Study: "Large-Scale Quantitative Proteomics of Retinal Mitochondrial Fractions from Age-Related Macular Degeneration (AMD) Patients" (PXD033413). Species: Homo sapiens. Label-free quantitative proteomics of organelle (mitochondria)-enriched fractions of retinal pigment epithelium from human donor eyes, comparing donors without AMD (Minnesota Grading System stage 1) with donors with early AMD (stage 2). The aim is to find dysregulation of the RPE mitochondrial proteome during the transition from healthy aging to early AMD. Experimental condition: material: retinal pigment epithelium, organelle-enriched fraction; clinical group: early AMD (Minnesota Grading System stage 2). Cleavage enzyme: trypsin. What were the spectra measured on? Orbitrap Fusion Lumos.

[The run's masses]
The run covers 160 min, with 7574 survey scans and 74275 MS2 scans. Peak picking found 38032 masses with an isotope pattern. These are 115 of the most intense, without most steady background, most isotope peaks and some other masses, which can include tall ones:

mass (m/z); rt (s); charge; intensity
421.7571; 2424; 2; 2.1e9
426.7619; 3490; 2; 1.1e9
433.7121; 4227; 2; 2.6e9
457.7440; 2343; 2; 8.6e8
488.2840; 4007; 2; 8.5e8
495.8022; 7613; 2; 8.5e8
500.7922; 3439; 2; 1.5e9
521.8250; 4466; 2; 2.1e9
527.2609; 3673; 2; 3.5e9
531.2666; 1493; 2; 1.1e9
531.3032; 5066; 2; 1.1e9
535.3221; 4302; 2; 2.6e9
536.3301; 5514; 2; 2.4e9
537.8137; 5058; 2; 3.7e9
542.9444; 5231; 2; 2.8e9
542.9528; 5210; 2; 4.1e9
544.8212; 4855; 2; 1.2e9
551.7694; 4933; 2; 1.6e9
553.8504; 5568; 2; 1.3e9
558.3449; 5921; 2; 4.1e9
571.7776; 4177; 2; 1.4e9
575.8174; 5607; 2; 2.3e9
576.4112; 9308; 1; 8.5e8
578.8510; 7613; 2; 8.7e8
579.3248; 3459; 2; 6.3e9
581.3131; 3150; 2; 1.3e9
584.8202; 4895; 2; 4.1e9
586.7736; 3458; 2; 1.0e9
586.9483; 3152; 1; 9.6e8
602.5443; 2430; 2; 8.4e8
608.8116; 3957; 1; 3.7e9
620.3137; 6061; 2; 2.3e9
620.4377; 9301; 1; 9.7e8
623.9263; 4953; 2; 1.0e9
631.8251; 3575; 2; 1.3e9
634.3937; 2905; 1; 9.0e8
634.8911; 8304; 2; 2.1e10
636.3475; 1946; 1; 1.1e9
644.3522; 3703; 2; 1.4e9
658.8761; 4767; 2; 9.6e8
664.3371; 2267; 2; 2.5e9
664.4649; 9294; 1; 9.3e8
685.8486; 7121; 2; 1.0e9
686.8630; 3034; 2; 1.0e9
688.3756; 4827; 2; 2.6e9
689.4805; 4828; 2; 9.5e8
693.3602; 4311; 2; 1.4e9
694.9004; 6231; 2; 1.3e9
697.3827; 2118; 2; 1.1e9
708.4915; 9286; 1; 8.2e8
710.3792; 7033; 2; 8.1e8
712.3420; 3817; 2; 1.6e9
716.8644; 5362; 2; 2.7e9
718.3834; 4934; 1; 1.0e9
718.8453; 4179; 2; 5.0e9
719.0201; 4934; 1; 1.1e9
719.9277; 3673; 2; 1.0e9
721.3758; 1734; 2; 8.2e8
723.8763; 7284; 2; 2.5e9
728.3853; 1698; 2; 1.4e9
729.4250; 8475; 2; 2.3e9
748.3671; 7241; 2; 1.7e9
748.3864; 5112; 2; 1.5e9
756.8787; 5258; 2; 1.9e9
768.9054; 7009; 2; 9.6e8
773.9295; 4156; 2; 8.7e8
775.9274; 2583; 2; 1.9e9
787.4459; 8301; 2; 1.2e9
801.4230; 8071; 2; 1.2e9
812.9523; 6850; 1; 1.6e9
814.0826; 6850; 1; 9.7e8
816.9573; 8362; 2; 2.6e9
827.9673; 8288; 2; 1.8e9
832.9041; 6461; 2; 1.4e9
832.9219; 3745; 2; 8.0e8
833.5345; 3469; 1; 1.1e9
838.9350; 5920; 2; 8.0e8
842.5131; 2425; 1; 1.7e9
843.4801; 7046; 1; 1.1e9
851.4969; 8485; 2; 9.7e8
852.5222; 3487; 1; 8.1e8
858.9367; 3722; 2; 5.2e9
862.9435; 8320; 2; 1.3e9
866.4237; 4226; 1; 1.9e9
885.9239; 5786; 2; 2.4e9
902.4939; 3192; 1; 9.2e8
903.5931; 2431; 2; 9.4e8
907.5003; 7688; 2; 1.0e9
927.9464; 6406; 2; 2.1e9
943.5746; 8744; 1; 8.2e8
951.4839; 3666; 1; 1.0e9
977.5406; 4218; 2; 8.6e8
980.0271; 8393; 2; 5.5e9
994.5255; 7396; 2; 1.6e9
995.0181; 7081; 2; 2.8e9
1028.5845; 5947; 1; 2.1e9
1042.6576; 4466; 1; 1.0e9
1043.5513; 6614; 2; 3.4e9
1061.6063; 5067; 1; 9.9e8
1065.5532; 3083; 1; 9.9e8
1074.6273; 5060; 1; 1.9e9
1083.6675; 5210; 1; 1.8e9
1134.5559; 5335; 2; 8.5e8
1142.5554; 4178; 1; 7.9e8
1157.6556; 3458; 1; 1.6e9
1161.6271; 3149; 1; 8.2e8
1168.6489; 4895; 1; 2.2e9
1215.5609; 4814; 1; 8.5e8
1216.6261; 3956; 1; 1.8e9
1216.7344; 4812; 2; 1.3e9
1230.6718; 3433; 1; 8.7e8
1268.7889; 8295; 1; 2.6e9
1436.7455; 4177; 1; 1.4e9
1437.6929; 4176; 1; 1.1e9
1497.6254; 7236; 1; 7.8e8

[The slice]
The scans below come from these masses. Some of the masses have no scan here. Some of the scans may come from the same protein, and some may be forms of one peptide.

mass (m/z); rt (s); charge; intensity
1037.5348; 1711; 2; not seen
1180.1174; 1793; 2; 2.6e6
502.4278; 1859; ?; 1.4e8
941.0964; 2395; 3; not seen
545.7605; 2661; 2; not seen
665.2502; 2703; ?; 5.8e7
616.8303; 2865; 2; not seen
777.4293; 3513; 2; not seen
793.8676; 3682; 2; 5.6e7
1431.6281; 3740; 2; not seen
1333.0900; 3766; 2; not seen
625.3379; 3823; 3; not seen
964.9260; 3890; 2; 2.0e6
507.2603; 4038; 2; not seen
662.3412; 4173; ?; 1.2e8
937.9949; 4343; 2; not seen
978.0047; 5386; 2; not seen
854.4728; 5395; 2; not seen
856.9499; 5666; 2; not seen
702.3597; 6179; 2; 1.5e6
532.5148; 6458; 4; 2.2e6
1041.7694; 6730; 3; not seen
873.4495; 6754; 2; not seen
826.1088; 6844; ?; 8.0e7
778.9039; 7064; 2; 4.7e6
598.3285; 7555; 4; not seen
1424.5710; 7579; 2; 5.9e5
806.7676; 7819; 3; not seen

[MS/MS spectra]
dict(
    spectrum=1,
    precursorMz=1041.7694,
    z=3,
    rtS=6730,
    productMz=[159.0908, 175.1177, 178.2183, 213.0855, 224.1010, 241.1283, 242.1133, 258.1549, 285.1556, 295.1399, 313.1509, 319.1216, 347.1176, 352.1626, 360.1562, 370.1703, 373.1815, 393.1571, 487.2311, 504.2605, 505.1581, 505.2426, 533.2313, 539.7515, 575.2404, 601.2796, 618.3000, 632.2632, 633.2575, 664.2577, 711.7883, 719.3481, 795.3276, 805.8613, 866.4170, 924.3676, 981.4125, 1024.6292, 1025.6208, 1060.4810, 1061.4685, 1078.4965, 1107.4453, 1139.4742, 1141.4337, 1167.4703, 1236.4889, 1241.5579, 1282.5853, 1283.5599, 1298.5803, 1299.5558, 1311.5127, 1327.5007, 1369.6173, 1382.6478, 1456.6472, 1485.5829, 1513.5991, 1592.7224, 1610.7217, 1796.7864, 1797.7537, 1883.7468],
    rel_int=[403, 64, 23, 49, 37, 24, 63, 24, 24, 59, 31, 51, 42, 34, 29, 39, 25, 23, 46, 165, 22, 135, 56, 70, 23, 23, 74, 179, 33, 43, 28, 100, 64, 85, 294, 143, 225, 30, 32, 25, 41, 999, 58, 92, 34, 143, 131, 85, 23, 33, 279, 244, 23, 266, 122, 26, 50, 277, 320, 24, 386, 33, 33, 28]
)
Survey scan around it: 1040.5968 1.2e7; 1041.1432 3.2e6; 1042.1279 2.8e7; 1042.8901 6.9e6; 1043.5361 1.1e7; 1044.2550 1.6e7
Fragment assignments: 159.0908 imm(W), 175.1177 y1, 213.0855 int PD, 224.1010 int PGS-H2O, 241.1283 b2-NH3, 242.1133 int PGS, 258.1549 b2, 295.1399 int TNP-H2O, 313.1509 int TNP, 319.1216 int WC[+57.0215]-CO, 347.1176 int WC[+57.0215], 360.1562 int PDF, 370.1703 int PGSAG, 373.1815 b3, 487.2311 y4-NH3, 504.2605 y4, 533.2313 int PGSAGY, 539.7515 y9++, 575.2404 int PDFTN, 601.2796 y5-NH3, 618.3000 y5, 632.2632 b6, 664.2577 b11++, 719.3481 y6, 795.3276 b7, 805.8613 y15++, 866.4170 y7, 924.3676 b8, 1060.4810 y9-H2O, 1061.4685 y9-NH3, 1078.4965 y9, 1139.4742 a10, 1167.4703 b10, 1241.5579 y10, 1298.5803 y11, 1327.5007 b11, 1369.6173 y12, 1456.6472 y13, 1592.7224 y15-H2O, 1610.7217 y15, 1796.7864 y16
Top hit: TRDGSDYEGWC[+57.0215]WPGSAGYPDFTNPTMR (secure, 99%)
From: Neutral alpha-glucosidase AB (GANAB, Q14697)

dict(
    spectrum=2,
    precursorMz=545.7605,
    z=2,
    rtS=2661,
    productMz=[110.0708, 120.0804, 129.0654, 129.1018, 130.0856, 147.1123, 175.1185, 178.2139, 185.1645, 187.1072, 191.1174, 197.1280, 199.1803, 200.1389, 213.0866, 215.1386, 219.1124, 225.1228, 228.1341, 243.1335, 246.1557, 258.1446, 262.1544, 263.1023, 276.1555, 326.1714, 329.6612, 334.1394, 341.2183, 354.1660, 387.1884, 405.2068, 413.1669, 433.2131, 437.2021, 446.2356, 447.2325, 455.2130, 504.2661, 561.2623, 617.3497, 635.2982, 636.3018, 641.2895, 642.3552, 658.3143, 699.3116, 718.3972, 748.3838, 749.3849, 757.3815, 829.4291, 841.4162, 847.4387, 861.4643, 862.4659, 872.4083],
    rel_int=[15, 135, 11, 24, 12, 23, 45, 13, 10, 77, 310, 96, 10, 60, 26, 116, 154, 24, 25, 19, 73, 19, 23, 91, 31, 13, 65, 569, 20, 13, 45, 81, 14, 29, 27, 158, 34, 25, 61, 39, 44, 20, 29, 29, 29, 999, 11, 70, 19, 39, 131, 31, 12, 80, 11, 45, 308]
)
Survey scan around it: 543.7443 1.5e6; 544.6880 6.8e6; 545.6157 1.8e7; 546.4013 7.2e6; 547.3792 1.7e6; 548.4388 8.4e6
Fragment assignments: 120.0804 imm(F), 175.1185 y1, 191.1174 a2, 197.1280 int VP, 213.0866 int PD, 219.1124 b2, 246.1557 y2, 263.1023 int FD, 329.6612 y6++, 334.1394 b3, 413.1669 int PDAE, 446.2356 y4, 561.2623 y5, 641.2895 y6-NH3, 658.3143 y6, 757.3815 y7, 872.4083 y8
Top hit: AFDVPDAEAR (secure, 99%)
From: Chloride channel CLIC-like protein 1 (CLCC1, Q96S66)
Likely co-fragmented peptide: NLLITADNSK, 2+, precursor 544.80. Ions: 147.1123 y1, 228.1341 b2, 341.2183 b3, 635.2982 y6, 748.3838 y7, 861.4643 y8

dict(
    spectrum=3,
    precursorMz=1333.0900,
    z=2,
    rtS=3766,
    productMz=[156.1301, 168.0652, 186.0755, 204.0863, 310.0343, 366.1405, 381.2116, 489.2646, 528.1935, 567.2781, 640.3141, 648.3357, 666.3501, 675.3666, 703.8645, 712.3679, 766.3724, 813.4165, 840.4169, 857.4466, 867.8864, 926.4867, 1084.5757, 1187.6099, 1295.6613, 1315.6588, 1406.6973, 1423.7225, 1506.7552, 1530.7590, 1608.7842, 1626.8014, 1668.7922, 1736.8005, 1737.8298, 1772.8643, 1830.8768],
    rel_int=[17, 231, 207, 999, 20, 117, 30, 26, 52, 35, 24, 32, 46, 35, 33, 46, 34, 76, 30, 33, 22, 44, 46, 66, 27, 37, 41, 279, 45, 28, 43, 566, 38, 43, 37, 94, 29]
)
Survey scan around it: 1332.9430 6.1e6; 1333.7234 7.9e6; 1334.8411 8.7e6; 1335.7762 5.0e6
Fragment assignments: 168.0652 oxonium HexNAc-2H2O, 186.0755 oxonium HexNAc-H2O, 204.0863 oxonium HexNAc, 366.1405 oxonium HexHexNAc, 381.2116 y3, 528.1935 oxonium Hex2HexNAc, 567.2781 y5, 648.3357 y12++, 666.3501 y6, 712.3679 Y0++, 813.4165 y7, 840.4169 b9-NH3, 857.4466 b9, 926.4867 y8, 1084.5757 y10, 1295.6613 y12, 1423.7225 Y0, 1626.8014 Y1, 1772.8643 Y1+Fuc
Top hit: AGPN[+1241.4545]GTLFVADAYK (probable, 90%)
From: Adipocyte plasma membrane-associated protein (APMAP, Q9HDC9)

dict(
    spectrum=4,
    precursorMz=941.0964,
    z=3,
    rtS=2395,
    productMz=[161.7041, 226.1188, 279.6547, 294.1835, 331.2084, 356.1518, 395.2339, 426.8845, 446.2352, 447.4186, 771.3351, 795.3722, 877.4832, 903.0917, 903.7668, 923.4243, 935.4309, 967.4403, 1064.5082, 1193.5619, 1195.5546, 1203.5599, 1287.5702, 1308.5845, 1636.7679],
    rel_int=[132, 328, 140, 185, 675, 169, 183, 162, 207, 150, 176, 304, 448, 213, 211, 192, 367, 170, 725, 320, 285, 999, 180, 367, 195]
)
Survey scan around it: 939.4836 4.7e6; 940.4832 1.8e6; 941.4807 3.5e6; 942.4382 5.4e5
Fragment assignments: 226.1188 int PGA, 294.1835 y2, 395.2339 y3, 771.3351 b7, 935.4309 precursor-NH3+++, 967.4403 y8, 1064.5082 y9, 1193.5619 y10, 1203.5599 y21++, 1308.5845 y11, 1636.7679 y14
Top hit: DGDKPEETQGKAEKDEPGAWEETFK (probable, 90%)
From: Neutral alpha-glucosidase AB (GANAB, Q14697)

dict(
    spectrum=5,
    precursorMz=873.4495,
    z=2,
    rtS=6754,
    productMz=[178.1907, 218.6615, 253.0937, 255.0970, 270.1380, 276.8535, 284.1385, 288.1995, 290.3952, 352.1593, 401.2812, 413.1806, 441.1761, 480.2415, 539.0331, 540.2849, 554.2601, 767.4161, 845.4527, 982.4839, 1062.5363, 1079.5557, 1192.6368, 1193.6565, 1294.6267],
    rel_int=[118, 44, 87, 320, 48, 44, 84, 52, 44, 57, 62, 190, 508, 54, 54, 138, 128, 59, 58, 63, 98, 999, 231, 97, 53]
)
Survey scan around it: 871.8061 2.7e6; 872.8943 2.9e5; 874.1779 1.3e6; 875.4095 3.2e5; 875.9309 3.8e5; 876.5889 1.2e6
Fragment assignments: 255.0970 b2, 284.1385 int PW, 288.1995 y2, 401.2812 y3, 413.1806 a3, 441.1761 b3, 540.2849 y9++, 554.2601 b4, 767.4161 y6, 1062.5363 y9-NH3, 1079.5557 y9, 1192.6368 y10
Top hit: [+27.9949]-EPWLLPSQHNDIIR (probable, 90%)
From: Neutral alpha-glucosidase AB (GANAB, Q14697)

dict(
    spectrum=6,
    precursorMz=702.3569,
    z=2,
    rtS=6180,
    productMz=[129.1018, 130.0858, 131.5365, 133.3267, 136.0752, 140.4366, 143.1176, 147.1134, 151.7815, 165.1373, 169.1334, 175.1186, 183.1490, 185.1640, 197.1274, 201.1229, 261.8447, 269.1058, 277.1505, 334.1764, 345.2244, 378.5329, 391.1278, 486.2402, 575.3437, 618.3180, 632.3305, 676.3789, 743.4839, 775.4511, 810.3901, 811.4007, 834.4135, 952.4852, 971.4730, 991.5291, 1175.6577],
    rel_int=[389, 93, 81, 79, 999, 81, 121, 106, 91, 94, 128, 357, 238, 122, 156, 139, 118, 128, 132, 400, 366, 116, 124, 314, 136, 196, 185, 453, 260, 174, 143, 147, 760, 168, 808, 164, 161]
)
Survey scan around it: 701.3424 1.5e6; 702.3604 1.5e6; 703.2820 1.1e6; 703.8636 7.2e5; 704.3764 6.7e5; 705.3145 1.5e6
Fragment assignments: 136.0752 imm(Y), 143.1176 a2, 175.1186 y1, 269.1058 int HM, 334.1764 b3, 345.2244 y3, 486.2402 y9++, 632.3305 y6, 834.4135 y8, 971.4730 y9
Top hit: GLYVHMATADGLR (secure, 99%)
From: Neutral alpha-glucosidase AB (GANAB, Q14697)

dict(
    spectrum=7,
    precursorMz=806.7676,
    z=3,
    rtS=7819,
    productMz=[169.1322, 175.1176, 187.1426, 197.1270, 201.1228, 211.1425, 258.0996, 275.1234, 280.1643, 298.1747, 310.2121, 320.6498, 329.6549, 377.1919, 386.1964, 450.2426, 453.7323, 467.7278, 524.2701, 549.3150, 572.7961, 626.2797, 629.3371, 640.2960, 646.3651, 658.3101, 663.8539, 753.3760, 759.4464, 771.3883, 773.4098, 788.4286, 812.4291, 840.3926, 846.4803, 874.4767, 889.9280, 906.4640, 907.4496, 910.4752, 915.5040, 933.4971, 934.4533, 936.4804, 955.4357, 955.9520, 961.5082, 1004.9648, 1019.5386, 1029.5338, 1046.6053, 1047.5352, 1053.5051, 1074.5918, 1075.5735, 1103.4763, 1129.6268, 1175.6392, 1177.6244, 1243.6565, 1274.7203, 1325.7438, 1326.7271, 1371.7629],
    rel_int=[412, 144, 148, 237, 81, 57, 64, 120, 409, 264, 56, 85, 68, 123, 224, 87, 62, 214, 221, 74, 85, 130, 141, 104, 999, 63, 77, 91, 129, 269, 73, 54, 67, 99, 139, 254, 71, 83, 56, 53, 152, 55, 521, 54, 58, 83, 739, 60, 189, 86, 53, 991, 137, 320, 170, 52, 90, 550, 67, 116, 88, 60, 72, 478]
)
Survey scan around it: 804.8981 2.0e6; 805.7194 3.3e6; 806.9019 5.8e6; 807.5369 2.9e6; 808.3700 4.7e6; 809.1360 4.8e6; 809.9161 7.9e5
Fragment assignments: 169.1322 int PV-CO, 175.1176 y1, 197.1270 int PV, 201.1228 int VT, 211.1425 int LP, 275.1234 b2, 280.1643 int PVT-H2O, 298.1747 int PVT, 310.2121 int LPV, 320.6498 b6-H2O++, 329.6549 b6++, 377.1919 b7-H2O++, 386.1964 b7++, 450.2426 y3, 467.7278 b8++, 524.2701 b9++, 549.3150 y4, 572.7961 b10++, 629.3371 y5-NH3, 640.2960 b6-H2O, 646.3651 y5, 658.3101 b6, 663.8539 b12-H2O++, 753.3760 b7-H2O, 759.4464 y6, 771.3883 b7, 846.4803 y7, 934.4533 b8, 961.5082 y8, 1019.5386 a9, 1029.5338 b9-H2O, 1047.5352 b9, 1074.5918 y9, 1175.6392 y10, 1243.6565 b11, 1274.7203 y11, 1371.7629 y12
Top hit: HHGPQTLYLPVTLS[+27.9949]SIPVFQR (uncertain, 45%); HHGPQTLYLPVTLSS[+27.9949]IPVFQR (uncertain, 40%)
From: Neutral alpha-glucosidase AB (GANAB, Q14697)

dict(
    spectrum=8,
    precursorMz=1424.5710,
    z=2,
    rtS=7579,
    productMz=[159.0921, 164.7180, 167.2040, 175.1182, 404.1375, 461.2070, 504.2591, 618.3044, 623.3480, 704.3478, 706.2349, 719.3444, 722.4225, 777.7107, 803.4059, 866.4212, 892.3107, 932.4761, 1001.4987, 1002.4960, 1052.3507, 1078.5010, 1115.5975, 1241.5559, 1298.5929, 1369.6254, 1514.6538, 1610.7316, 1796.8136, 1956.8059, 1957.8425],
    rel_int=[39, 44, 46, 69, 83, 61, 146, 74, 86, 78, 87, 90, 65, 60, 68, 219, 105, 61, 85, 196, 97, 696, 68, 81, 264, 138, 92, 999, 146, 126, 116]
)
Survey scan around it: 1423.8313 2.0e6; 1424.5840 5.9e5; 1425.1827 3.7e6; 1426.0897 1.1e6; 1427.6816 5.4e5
Fragment assignments: 159.0921 imm(W), 175.1182 y1, 404.1375 int GWC[+57.0215], 461.2070 int PDFT, 504.2591 y4, 618.3044 y5, 706.2349 b7, 719.3444 y6, 866.4212 y7, 892.3107 b8, 1052.3507 b9, 1078.5010 y9, 1241.5559 y10, 1298.5929 y11, 1369.6254 y12, 1610.7316 y15, 1796.8136 y16
Top hit: D[-18.0106]GSDYEGWC[+57.0215]WPGSAGYPDFTNPTMR (outside chance, 35%); DGSD[-18.0106]YEGWC[+57.0215]WPGSAGYPDFTNPTMR (outside chance, 35%); DGS[-18.0106]DYEGWC[+57.0215]WPGSAGYPDFTNPTMR (outside chance, 10%); DGSDYE[-18.0106]GWC[+57.0215]WPGSAGYPDFTNPTMR (outside chance, 5%)
From: Neutral alpha-glucosidase AB (GANAB, Q14697)

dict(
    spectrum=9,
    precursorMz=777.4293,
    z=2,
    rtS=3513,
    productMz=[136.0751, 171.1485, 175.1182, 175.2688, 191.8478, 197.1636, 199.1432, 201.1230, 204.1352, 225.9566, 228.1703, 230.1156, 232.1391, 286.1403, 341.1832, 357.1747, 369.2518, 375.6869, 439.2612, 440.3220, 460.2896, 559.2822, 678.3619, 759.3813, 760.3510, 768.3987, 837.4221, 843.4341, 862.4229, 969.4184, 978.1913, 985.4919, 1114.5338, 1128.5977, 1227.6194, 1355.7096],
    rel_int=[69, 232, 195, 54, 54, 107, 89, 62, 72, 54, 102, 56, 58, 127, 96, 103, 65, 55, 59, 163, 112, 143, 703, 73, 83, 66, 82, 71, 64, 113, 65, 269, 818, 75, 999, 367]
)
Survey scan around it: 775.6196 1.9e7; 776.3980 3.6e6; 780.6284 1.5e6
Fragment assignments: 171.1485 a2, 175.1182 y1, 199.1432 b2, 228.1703 int VK, 440.3220 b4, 460.2896 y4, 678.3619 y12++, 985.4919 y9, 1114.5338 y10, 1227.6194 y11, 1355.7096 y12
Top hit: VVKLEN[-17.0265]GEIETIAR (outside chance, 35%)
From: Adipocyte plasma membrane-associated protein (APMAP, Q9HDC9), if the peptide is right

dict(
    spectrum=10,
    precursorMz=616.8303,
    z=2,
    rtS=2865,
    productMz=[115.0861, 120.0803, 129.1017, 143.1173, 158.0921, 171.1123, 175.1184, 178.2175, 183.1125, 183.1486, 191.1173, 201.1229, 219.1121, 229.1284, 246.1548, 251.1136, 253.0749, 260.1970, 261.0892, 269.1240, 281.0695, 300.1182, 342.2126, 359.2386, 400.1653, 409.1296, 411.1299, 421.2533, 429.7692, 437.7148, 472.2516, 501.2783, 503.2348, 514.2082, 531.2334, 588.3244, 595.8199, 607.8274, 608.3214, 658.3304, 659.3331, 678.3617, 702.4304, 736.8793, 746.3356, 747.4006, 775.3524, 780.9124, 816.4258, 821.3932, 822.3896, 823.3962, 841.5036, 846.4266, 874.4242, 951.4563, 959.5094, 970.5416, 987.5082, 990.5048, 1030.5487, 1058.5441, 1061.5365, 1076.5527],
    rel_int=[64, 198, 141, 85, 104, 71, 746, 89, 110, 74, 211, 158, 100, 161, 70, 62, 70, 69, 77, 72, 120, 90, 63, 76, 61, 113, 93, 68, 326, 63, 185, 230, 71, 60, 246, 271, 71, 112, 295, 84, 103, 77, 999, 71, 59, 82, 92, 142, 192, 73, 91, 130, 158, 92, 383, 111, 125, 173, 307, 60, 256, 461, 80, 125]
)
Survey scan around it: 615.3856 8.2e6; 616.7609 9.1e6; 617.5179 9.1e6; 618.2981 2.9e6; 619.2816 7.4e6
Fragment assignments: 120.0803 imm(F), 158.0921 y1-NH3, 175.1184 y1, 229.1284 y2-NH3, 246.1548 y2, 261.0892 int ME, 342.2126 y3-NH3, 359.2386 y3, 421.2533 y7-NH3++, 429.7692 y7++, 437.7148 b8++, 503.2348 a5, 514.2082 b5-NH3, 531.2334 b5, 588.3244 y10++, 607.8274 precursor-H2O++, 608.3214 precursor-NH3++, 702.4304 y6, 775.3524 b7, 841.5036 y7-NH3, 846.4266 a8, 874.4242 b8, 959.5094 a9, 970.5416 y8-NH3, 987.5082 b9, 1030.5487 a10, 1058.5441 b10
Top hit: GGMERPFVLAR (secure, 99%)
From: Neutral alpha-glucosidase AB (GANAB, Q14697)

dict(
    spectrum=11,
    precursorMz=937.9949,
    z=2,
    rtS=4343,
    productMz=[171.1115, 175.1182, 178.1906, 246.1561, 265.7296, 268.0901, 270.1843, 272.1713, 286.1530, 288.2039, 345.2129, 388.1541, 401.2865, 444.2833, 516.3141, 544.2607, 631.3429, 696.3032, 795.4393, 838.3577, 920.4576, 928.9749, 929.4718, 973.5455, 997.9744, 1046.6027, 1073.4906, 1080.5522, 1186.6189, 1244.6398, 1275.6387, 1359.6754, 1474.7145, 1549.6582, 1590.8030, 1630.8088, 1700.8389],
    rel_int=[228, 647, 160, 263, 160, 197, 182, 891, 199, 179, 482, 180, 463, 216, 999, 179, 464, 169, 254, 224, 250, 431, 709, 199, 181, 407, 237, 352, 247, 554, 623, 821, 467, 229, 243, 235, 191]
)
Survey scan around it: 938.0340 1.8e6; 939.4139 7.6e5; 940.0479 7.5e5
Fragment assignments: 175.1182 y1, 286.1530 b2, 288.2039 y2, 401.2865 y3, 516.3141 y4, 631.3429 y5, 795.4393 b6, 928.9749 precursor-H2O++, 929.4718 precursor-NH3++, 1080.5522 y9, 1244.6398 b10, 1359.6754 b11, 1474.7145 b12
Top hit: REPWLLPSQHN[+0.9840]DIIR (secure, 99%)
From: Neutral alpha-glucosidase AB (GANAB, Q14697)

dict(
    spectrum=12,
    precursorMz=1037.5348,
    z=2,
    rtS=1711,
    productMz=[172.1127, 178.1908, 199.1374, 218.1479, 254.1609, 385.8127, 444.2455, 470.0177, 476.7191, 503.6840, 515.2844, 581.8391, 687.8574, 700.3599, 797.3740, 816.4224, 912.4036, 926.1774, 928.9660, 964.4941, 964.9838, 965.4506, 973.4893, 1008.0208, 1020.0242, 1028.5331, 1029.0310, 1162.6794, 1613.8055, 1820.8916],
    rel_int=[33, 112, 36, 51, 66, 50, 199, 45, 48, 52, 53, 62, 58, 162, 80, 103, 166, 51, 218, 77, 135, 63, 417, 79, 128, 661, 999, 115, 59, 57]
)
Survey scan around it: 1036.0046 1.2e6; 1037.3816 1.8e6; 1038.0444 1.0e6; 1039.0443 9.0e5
Fragment assignments: 218.1479 y2, 254.1609 b2, 444.2455 y4, 515.2844 y5, 581.8391 b10++, 687.8574 b12++, 700.3599 y7, 797.3740 y8, 912.4036 y9, 928.9660 b17++, 964.4941 b18++, 1028.5331 precursor-H2O++, 1029.0310 precursor-NH3++, 1162.6794 b10, 1613.8055 b15-NH3, 1820.8916 y17
Top hit: RPLRPQVVTDDD[-18.0106]GQAPEAK (outside chance, 35%); RPLRPQVVTDD[-18.0106]DGQAPEAK (outside chance, 5%)
From: Adipocyte plasma membrane-associated protein (APMAP, Q9HDC9), if the peptide is right

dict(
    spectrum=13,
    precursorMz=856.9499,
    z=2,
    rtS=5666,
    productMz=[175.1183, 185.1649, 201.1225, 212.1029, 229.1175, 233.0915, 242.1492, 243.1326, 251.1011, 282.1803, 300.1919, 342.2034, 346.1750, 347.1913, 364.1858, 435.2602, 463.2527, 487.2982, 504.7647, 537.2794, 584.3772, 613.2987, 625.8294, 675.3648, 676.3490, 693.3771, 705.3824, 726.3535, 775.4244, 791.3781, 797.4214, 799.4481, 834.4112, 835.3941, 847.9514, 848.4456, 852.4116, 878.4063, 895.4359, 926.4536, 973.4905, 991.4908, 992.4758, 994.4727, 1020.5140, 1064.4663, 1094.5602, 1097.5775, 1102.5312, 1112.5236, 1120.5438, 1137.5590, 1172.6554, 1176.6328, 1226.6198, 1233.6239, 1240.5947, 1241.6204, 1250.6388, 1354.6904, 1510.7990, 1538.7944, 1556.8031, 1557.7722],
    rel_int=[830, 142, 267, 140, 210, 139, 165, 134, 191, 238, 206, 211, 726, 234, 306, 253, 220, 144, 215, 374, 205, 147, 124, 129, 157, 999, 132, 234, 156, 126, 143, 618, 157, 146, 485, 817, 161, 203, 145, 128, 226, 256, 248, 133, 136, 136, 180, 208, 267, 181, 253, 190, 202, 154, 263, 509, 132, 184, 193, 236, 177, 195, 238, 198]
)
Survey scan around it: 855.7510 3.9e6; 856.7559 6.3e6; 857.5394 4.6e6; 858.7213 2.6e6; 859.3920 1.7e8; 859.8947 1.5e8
Fragment assignments: 175.1183 y1, 201.1225 int SL, 233.0915 b2-H2O, 243.1326 int LE, 251.1011 b2, 282.1803 int SLV-H2O, 300.1919 int SLV, 346.1750 b3-H2O, 364.1858 b3, 435.2602 a4, 463.2527 b4, 504.7647 y9++, 625.8294 y11++, 675.3648 y12++, 676.3490 y6-NH3, 693.3771 y6, 705.3824 b6, 775.4244 y14++, 791.3781 y7-NH3, 847.9514 precursor-H2O++, 848.4456 precursor-NH3++, 878.4063 y8-NH3, 895.4359 y8, 991.4908 y9-NH3, 1020.5140 b9, 1120.5438 y10-NH3, 1137.5590 y10, 1233.6239 y11-NH3, 1250.6388 y11, 1538.7944 b14
Top hit: YSLVLELSDSGAFRR (secure, 99%)
From: Adipocyte plasma membrane-associated protein (APMAP, Q9HDC9)
Likely co-fragmented peptide: DIILREDLEELQAR, 2+, precursor 856.96. Ions: 229.1175 b2, 342.2034 b3, 487.2982 y4, 973.4905 y8, 1097.5775 b9, 1102.5312 y9, 1226.6198 b10

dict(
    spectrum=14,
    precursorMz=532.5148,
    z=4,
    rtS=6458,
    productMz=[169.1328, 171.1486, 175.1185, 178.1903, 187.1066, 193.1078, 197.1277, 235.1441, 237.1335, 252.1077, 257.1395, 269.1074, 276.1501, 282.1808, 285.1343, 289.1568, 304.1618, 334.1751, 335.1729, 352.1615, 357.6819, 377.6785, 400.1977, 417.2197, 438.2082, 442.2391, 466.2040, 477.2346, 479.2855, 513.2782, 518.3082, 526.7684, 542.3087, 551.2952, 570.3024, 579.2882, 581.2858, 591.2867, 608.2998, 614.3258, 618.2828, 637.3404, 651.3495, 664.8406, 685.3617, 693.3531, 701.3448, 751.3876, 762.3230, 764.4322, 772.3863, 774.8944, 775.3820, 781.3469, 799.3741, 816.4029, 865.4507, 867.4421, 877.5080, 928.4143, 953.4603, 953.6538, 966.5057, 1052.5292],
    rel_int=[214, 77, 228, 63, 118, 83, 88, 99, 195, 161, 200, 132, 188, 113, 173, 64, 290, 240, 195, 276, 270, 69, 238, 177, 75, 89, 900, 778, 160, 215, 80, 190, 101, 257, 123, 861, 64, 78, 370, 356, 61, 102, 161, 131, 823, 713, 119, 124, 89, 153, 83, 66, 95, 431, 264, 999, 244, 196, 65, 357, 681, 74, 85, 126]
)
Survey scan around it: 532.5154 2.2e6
Fragment assignments: 175.1185 y1, 187.1066 a2, 237.1335 int VH, 252.1077 int HN, 257.1395 y5++, 269.1074 int HM, 334.1751 int IYG, 352.1615 b3, 400.1977 int YVH, 438.2082 a4, 442.2391 y4, 466.2040 b4, 477.2346 y9++, 513.2782 y5, 526.7684 y10++, 551.2952 a5, 579.2882 b5, 608.2998 y11++, 614.3258 y6, 664.8406 y12++, 685.3617 y7, 693.3531 y13++, 799.3741 b7, 816.4029 y8, 953.4603 y9, 1052.5292 y10
Top hit: DVHNIYGLYVHMATAD[-18.0106]GLR (probable, 85%)
From: Neutral alpha-glucosidase AB (GANAB, Q14697)

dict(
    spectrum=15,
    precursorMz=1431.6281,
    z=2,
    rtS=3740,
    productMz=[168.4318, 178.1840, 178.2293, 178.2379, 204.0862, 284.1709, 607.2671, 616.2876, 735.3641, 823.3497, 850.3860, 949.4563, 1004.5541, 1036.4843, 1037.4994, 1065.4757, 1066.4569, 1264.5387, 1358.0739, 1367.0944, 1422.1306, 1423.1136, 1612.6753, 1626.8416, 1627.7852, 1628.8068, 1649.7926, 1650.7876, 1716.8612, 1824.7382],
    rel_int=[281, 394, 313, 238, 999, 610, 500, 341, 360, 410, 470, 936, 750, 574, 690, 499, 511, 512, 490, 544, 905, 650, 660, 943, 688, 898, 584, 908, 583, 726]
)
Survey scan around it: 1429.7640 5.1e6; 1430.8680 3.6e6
Fragment assignments: 284.1709 y2, 607.2671 b6, 616.2876 b12-NH3++, 735.3641 b7, 823.3497 y6, 850.3860 b8, 949.4563 b9, 1036.4843 b10, 1065.4757 y8
Top hit: YGISGEKDVSPDLSC[+57.0215]ADEISEC[+57.0215]YHK via the M+3 peak (probable, 90%)
From: Chloride channel CLIC-like protein 1 (CLCC1, Q96S66)

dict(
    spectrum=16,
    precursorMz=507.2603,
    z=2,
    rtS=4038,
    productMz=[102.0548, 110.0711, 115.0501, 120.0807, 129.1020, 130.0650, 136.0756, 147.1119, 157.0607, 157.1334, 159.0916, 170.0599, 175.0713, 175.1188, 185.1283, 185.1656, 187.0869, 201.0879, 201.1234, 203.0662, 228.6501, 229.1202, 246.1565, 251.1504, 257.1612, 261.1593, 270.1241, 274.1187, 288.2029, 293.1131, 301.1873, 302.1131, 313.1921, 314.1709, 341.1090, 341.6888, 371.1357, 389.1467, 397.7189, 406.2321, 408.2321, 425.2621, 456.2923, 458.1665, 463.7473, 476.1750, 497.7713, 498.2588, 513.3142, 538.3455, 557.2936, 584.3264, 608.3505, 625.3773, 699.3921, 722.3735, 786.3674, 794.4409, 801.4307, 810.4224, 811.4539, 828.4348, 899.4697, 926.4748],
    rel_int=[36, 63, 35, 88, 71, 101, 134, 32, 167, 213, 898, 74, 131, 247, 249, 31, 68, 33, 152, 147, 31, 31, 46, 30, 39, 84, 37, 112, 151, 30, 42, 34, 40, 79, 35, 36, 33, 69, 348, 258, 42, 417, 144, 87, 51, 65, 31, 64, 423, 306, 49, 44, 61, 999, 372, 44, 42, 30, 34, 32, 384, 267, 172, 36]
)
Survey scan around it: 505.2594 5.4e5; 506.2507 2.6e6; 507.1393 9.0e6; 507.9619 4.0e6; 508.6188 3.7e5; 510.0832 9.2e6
Fragment assignments: 110.0711 imm(H), 159.0916 imm(W), 175.0713 a2, 175.1188 y1, 201.1234 int SI, 203.0662 b2, 251.1504 int IH, 274.1187 int WS, 288.2029 y2, 302.1131 int DW, 313.1921 y5++, 371.1357 b3-H2O, 389.1467 b3, 397.7189 y6-NH3++, 406.2321 y6++, 408.2321 y3-NH3, 425.2621 y3, 458.1665 b4-H2O, 463.7473 y7++, 476.1750 b4, 498.2588 precursor-H2O++, 538.3455 y4, 608.3505 y5-NH3, 625.3773 y5, 811.4539 y6, 926.4748 y7
Top hit: SDWSIHLR (secure, 99%)
From: Neutral alpha-glucosidase AB (GANAB, Q14697)

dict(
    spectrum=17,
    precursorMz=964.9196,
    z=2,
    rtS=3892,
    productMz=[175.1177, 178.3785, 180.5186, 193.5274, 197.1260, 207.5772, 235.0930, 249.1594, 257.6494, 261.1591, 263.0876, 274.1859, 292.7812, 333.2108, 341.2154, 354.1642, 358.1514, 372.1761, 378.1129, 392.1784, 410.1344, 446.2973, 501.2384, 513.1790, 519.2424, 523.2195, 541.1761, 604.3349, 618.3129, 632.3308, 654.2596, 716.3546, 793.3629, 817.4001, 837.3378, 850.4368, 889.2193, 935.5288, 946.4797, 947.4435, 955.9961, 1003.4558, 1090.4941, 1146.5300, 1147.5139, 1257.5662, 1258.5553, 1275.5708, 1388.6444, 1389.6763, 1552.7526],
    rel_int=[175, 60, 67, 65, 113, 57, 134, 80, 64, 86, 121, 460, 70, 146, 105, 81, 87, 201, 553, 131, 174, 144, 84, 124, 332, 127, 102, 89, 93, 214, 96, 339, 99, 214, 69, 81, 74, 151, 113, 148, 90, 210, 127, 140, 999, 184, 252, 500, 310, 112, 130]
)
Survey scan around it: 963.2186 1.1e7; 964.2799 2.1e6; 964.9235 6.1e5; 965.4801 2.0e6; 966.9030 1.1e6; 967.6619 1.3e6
Fragment assignments: 175.1177 y1, 235.0930 a2, 263.0876 b2, 274.1859 y2, 378.1129 b3, 392.1784 int DYL, 410.1344 int MDY, 513.1790 a4, 523.2195 int MDYL, 541.1761 b4, 654.2596 b5, 716.3546 y6, 817.4001 y7, 1003.4558 y9, 1090.4941 y10, 1147.5139 y11, 1257.5662 y12-H2O, 1258.5553 y12-NH3, 1275.5708 y12, 1388.6444 y13
Top hit: MMDYLQGSGETPQ[+0.9840]TDVR (probable, 85%)
From: Neutral alpha-glucosidase AB (GANAB, Q14697)

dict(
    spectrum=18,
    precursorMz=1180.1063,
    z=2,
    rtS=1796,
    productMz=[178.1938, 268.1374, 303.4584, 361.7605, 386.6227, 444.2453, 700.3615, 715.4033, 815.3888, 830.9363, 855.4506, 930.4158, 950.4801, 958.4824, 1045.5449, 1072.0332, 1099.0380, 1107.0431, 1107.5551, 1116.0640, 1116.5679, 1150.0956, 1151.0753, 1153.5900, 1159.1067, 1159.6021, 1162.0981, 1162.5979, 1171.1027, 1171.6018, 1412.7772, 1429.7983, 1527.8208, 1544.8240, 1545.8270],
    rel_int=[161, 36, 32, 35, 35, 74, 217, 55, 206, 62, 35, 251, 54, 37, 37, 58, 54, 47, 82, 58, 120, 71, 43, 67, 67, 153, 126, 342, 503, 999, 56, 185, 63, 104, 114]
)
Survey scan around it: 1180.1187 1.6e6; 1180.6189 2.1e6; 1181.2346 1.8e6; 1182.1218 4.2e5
Fragment assignments: 268.1374 b2, 444.2453 y4, 700.3615 y7, 715.4033 b12++, 815.3888 y8, 930.4158 y9, 958.4824 b17++, 1107.0431 b20++, 1116.0640 y20-NH3++, 1116.5679 y20-NH3++ 13C, 1171.1027 precursor-H2O++, 1171.6018 precursor-NH3++, 1412.7772 b12-NH3, 1429.7983 b12, 1544.8240 b13, 1545.8270 b13 13C
Top hit: [-17.0265]-QRRPLRPQVVTDDDGQAPEAK (probable, 90%)
From: Adipocyte plasma membrane-associated protein (APMAP, Q9HDC9)

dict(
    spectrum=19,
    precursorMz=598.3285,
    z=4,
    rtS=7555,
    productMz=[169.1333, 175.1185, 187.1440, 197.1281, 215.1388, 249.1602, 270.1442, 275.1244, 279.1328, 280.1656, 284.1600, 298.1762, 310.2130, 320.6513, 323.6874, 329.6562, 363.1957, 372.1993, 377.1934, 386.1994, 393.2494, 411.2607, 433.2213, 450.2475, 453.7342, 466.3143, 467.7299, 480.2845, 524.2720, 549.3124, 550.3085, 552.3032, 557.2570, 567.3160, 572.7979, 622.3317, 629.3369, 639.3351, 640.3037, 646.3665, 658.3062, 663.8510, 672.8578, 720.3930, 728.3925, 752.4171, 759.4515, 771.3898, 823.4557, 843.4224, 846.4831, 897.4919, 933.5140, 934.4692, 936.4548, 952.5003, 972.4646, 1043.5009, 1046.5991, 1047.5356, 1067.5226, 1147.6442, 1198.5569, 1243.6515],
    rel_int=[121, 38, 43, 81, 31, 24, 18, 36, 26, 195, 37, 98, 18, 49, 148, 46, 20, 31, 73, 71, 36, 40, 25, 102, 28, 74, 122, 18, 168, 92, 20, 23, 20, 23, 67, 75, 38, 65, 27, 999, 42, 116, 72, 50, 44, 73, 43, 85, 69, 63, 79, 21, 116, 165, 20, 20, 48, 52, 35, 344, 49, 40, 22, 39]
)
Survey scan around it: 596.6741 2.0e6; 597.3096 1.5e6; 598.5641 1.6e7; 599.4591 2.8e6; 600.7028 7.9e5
Fragment assignments: 169.1333 int PV-CO, 175.1185 y1, 187.1440 int TL-CO, 197.1281 int PV, 215.1388 int TL, 275.1244 b2, 279.1328 b5++, 280.1656 int PVT-H2O, 298.1762 int PVT, 310.2130 int LPV, 320.6513 b6-H2O++, 323.6874 y5++, 329.6562 b6++, 377.1934 b7-H2O++, 386.1994 b7++, 411.2607 int LPVT, 433.2213 y3-NH3, 450.2475 y3, 467.7299 b8++, 524.2720 b9++, 549.3124 y4, 557.2570 b5, 572.7979 b10++, 622.3317 b11++, 629.3369 y5-NH3, 646.3665 y5, 658.3062 b6, 663.8510 b12-H2O++, 672.8578 b12++, 720.3930 b13-H2O++, 759.4515 y6, 771.3898 b7, 846.4831 y7, 933.5140 y8, 1046.5991 y9, 1047.5356 b9, 1147.6442 y10, 1243.6515 b11
Top hit: HHGPQTLYLPVTLSSIPVFQR (secure, 99%)
From: Neutral alpha-glucosidase AB (GANAB, Q14697)
Likely co-fragmented peptide: RLPVMMDEALSYLEK, 3+, precursor 598.97. Ions: 466.3143 b4, 552.3032 y4, 639.3351 y5, 728.3925 b6, 752.4171 y6, 823.4557 y7, 843.4224 b7, 952.5003 y8, 972.4646 b8, 1043.5009 b9, 1067.5226 y9

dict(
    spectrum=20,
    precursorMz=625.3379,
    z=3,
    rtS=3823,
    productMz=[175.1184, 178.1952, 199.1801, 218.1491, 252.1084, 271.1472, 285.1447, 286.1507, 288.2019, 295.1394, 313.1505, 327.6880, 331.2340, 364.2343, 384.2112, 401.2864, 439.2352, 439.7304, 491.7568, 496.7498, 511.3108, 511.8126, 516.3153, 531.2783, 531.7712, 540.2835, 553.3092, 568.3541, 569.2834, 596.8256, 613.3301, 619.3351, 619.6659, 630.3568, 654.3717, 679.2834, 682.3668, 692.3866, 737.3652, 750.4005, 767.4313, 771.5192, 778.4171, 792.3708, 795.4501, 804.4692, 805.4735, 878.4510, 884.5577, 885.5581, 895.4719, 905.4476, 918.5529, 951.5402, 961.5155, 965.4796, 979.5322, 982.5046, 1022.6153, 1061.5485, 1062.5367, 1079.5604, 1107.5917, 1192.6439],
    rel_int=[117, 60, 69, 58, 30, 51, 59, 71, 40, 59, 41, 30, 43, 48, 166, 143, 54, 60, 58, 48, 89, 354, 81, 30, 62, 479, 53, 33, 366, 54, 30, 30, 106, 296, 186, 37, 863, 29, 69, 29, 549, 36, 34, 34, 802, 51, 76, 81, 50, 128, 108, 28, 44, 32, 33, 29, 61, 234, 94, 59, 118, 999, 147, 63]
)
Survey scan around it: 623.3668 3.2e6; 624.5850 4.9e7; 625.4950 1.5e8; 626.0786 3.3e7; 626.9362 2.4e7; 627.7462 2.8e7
Relative to scan 11, the neutral mass is about 0.98 Da lighter. Recurring here: that scan's b2, b6, y1, y2, y3 and y4. Shifted by that mass: that scan's y5 to 630.3568, y9 to 1079.5604.
Fragment assignments: 175.1184 y1, 252.1084 int HN, 285.1447 b4++, 286.1507 b2, 288.2019 y2, 295.1394 int PSQ-H2O, 313.1505 int PSQ, 384.2112 y6++, 401.2864 y3, 439.2352 y7-H2O++, 439.7304 y7-NH3++, 491.7568 y8++, 516.3153 y4, 531.2783 y9-H2O++, 531.7712 y9-NH3++, 540.2835 y9++, 569.2834 b4, 596.8256 y10++, 613.3301 y5-NH3, 619.3351 precursor-H2O+++, 619.6659 precursor-NH3+++, 630.3568 y5, 654.3717 a5, 679.2834 int PSQHND, 682.3668 b5, 737.3652 b12++, 778.4171 b6-NH3, 795.4501 b6, 878.4510 y7-NH3, 895.4719 y7, 951.5402 a8, 961.5155 b8-H2O, 965.4796 y8-NH3, 979.5322 b8, 982.5046 y8, 1061.5485 y9-H2O, 1062.5367 y9-NH3, 1079.5604 y9, 1107.5917 b9, 1192.6439 y10
Top hit: REPWLLPSQHNDIIR (secure, 99%)
From: Neutral alpha-glucosidase AB (GANAB, Q14697)

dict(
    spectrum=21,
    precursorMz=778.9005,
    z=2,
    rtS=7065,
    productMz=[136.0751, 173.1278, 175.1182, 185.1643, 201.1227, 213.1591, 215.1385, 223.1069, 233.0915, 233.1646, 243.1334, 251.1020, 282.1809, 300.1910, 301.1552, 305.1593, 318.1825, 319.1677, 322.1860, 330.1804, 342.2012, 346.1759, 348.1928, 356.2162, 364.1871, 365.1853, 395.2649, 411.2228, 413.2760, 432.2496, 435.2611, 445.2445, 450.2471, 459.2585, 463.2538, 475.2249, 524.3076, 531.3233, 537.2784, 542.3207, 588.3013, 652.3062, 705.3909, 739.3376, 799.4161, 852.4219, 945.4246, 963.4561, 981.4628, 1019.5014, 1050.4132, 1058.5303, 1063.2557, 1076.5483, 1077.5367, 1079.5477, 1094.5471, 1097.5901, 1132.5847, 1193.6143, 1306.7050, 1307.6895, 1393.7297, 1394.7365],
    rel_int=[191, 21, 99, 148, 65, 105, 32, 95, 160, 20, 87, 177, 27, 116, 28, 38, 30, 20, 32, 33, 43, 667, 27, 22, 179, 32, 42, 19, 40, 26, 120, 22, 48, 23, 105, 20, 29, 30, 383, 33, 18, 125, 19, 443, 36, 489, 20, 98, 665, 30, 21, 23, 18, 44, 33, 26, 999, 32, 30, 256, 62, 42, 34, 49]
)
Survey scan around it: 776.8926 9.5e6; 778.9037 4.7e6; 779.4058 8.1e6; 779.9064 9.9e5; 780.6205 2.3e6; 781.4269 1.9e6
Against scan 13, the neutral mass is about 156.10 Da lighter. Recurring here: scan 13's b2, b3, b4, b6 and y1. Shifted by that mass: scan 13's y6 to 537.2784 (y5 here), y8 to 739.3376 (y7 here), y10 to 981.4628 (y9 here), y11 to 1094.5471 (y10 here).
Fragment assignments: 136.0751 imm(Y), 173.1278 int SL-CO, 175.1182 y1, 185.1643 int LV-CO, 201.1227 int SL, 213.1591 int LV, 215.1385 int LE-CO, 223.1069 a2, 233.0915 b2-H2O, 243.1334 int LE, 251.1020 b2, 282.1809 int SLV-H2O, 300.1910 int SLV, 305.1593 y2-NH3, 322.1860 y2, 342.2012 int VLE, 346.1759 b3-H2O, 356.2162 int LEL, 364.1871 b3, 413.2760 int SLVL, 435.2611 a4, 445.2445 b4-H2O, 450.2471 y4, 463.2538 b4, 537.2784 y5, 588.3013 y11-H2O++, 652.3062 y6, 705.3909 b6, 739.3376 y7, 852.4219 y8, 963.4561 y9-H2O, 981.4628 y9, 1076.5483 y10-H2O, 1094.5471 y10, 1193.6143 y11, 1306.7050 y12, 1393.7297 y13, 1394.7365 y13 13C
Top hit: YSLVLELSDSGAFR (secure, 99%)
From: Adipocyte plasma membrane-associated protein (APMAP, Q9HDC9)

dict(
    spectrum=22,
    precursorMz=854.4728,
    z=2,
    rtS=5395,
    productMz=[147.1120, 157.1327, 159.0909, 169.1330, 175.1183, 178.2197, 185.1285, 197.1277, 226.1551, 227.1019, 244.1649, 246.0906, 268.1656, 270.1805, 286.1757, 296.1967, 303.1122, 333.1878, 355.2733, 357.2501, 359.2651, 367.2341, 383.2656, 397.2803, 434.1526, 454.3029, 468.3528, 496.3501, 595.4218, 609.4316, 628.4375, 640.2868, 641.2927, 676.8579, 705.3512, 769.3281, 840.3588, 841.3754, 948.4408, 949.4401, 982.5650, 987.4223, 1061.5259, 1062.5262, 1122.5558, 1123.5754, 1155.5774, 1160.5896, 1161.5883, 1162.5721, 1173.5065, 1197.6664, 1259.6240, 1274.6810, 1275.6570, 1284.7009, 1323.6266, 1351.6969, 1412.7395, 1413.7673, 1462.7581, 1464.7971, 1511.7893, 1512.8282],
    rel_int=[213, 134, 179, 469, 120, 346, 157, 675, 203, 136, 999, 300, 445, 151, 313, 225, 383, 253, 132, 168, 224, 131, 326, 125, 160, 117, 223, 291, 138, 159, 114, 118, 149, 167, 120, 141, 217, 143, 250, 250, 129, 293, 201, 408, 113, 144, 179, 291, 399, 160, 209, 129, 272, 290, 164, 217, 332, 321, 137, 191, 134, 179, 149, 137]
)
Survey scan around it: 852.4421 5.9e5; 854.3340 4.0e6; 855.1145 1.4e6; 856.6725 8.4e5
Fragment assignments: 147.1120 y1, 169.1330 a2, 197.1277 b2, 226.1551 y2-H2O, 244.1649 y2, 296.1967 b3, 357.2501 y3, 982.5650 y8, 1123.5754 b10, 1197.6664 y10, 1284.7009 y11, 1351.6969 b12, 1412.7395 y12, 1464.7971 b13
Top hit: PVVQSSQHLFLDLPK (secure, 99%)
From: Methionine--tRNA ligase, cytoplasmic (MARS1, P56192)

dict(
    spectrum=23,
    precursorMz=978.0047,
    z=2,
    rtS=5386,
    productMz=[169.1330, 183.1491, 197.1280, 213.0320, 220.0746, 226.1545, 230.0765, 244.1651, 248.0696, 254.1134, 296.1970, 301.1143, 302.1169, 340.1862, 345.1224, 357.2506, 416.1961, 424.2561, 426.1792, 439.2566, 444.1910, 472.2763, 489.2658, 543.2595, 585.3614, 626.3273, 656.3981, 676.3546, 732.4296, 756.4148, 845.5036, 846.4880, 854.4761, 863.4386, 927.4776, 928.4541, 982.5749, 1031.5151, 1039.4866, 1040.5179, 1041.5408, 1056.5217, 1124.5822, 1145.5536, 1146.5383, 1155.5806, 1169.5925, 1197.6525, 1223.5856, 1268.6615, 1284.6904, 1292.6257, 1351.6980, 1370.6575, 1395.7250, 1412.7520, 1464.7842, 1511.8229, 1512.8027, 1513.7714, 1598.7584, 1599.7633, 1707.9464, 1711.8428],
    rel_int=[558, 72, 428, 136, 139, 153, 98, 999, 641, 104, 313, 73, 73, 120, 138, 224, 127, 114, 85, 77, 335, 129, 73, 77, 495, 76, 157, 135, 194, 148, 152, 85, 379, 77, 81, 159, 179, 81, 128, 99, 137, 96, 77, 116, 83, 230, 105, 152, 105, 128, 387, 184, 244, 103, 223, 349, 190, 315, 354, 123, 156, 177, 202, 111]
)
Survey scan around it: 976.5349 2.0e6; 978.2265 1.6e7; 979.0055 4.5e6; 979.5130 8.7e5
Relative to scan 22, this peptide measures about 247.06 Da heavier. The peaks in common include that scan's y2, y3, y8, y10, y11 and y12. Moved by the same mass: scan 22's b2 to 444.1910 (b4 here), b3 to 543.2595 (b5 here), b10 to 1370.6575 (b12 here), b12 to 1598.7584 (b14 here), b13 to 1711.8428 (b15 here).
Fragment assignments: 169.1330 int PV-CO, 197.1280 int PV, 220.0746 a2, 226.1545 y2-H2O, 244.1651 y2, 248.0696 b2, 296.1970 int PVV, 345.1224 b3, 357.2506 y3, 416.1961 a4, 424.2561 int PVVQ, 426.1792 b4-H2O, 439.2566 int LDLP, 444.1910 b4, 472.2763 y4, 543.2595 b5, 585.3614 y5, 732.4296 y6, 756.4148 y13++, 854.4761 y15++, 982.5749 y8, 1197.6525 y10, 1223.5856 b11, 1284.6904 y11, 1370.6575 b12, 1395.7250 y12-NH3, 1412.7520 y12, 1511.8229 y13, 1598.7584 b14, 1599.7633 b14 13C, 1707.9464 y15, 1711.8428 b15
Top hit: SC[+57.0215]PVVQSSQHLFLDLPK (secure, 99%)
From: Methionine--tRNA ligase, cytoplasmic (MARS1, P56192)

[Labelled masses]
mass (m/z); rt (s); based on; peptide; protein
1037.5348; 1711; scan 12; RPLRPQVVTDDD[-18.0106]GQAPEAK (only a guess); APMAP, if the peptide is right
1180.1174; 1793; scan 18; [-17.0265]-QRRPLRPQVVTDDDGQAPEAK; APMAP
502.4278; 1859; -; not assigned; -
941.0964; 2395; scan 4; DGDKPEETQGKAEKDEPGAWEETFK; GANAB
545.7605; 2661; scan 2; AFDVPDAEAR; CLCC1
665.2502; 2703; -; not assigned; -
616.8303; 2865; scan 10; GGMERPFVLAR; GANAB
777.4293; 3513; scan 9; VVKLEN[-17.0265]GEIETIAR (only a guess); APMAP, if the peptide is right
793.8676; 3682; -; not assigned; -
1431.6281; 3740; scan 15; YGISGEKDVSPDLSC[+57.0215]ADEISEC[+57.0215]YHK via the M+3 peak; CLCC1
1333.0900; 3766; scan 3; AGPN[+1241.4545]GTLFVADAYK; APMAP
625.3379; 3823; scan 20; REPWLLPSQHNDIIR; GANAB
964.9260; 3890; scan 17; MMDYLQGSGETPQ[+0.9840]TDVR; GANAB
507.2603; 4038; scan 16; SDWSIHLR; GANAB
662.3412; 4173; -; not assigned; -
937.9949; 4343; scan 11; REPWLLPSQHN[+0.9840]DIIR; GANAB
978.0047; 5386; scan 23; SC[+57.0215]PVVQSSQHLFLDLPK; MARS1
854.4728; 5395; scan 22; PVVQSSQHLFLDLPK; MARS1
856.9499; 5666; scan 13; YSLVLELSDSGAFRR; APMAP
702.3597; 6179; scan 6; GLYVHMATADGLR; GANAB
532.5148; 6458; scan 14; DVHNIYGLYVHMATAD[-18.0106]GLR; GANAB
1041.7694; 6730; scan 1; TRDGSDYEGWC[+57.0215]WPGSAGYPDFTNPTMR; GANAB
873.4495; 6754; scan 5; [+27.9949]-EPWLLPSQHNDIIR; GANAB
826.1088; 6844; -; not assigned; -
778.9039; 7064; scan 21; YSLVLELSDSGAFR; APMAP
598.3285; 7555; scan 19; HHGPQTLYLPVTLSSIPVFQR; GANAB
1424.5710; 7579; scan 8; D[-18.0106]GSDYEGWC[+57.0215]WPGSAGYPDFTNPTMR (site uncertain); GANAB
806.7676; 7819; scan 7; HHGPQTLYLPVTLS[+27.9949]SIPVFQR (site uncertain); GANAB

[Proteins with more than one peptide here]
- Scans 1, 4, 5, 6, 7, 8, 10, 11, 14, 16, 17, 19 and 20: 11 peptides of Neutral alpha-glucosidase AB (GANAB, Q14697). These scans cover residues 207-231, 338-354, 492-518, 570-588, 592-602, 684-698, 785-805 and 937-944 of its 944 residues.
- Scans 2 and 15: 2 peptides of Chloride channel CLIC-like protein 1 (CLCC1, Q96S66). These scans cover residues 46-70 and 444-453 of its 551 residues.
- Scans 3, 13, 18 and 21: 4 peptides of Adipocyte plasma membrane-associated protein (APMAP, Q9HDC9). These scans cover residues 9-29, 157-170 and 361-375 of its 416 residues. Scans 9 and 12 may belong here too.
- Scans 22 and 23: 2 peptides of Methionine--tRNA ligase, cytoplasmic (MARS1, P56192). These scans cover residues 440-456 of its 900 residues.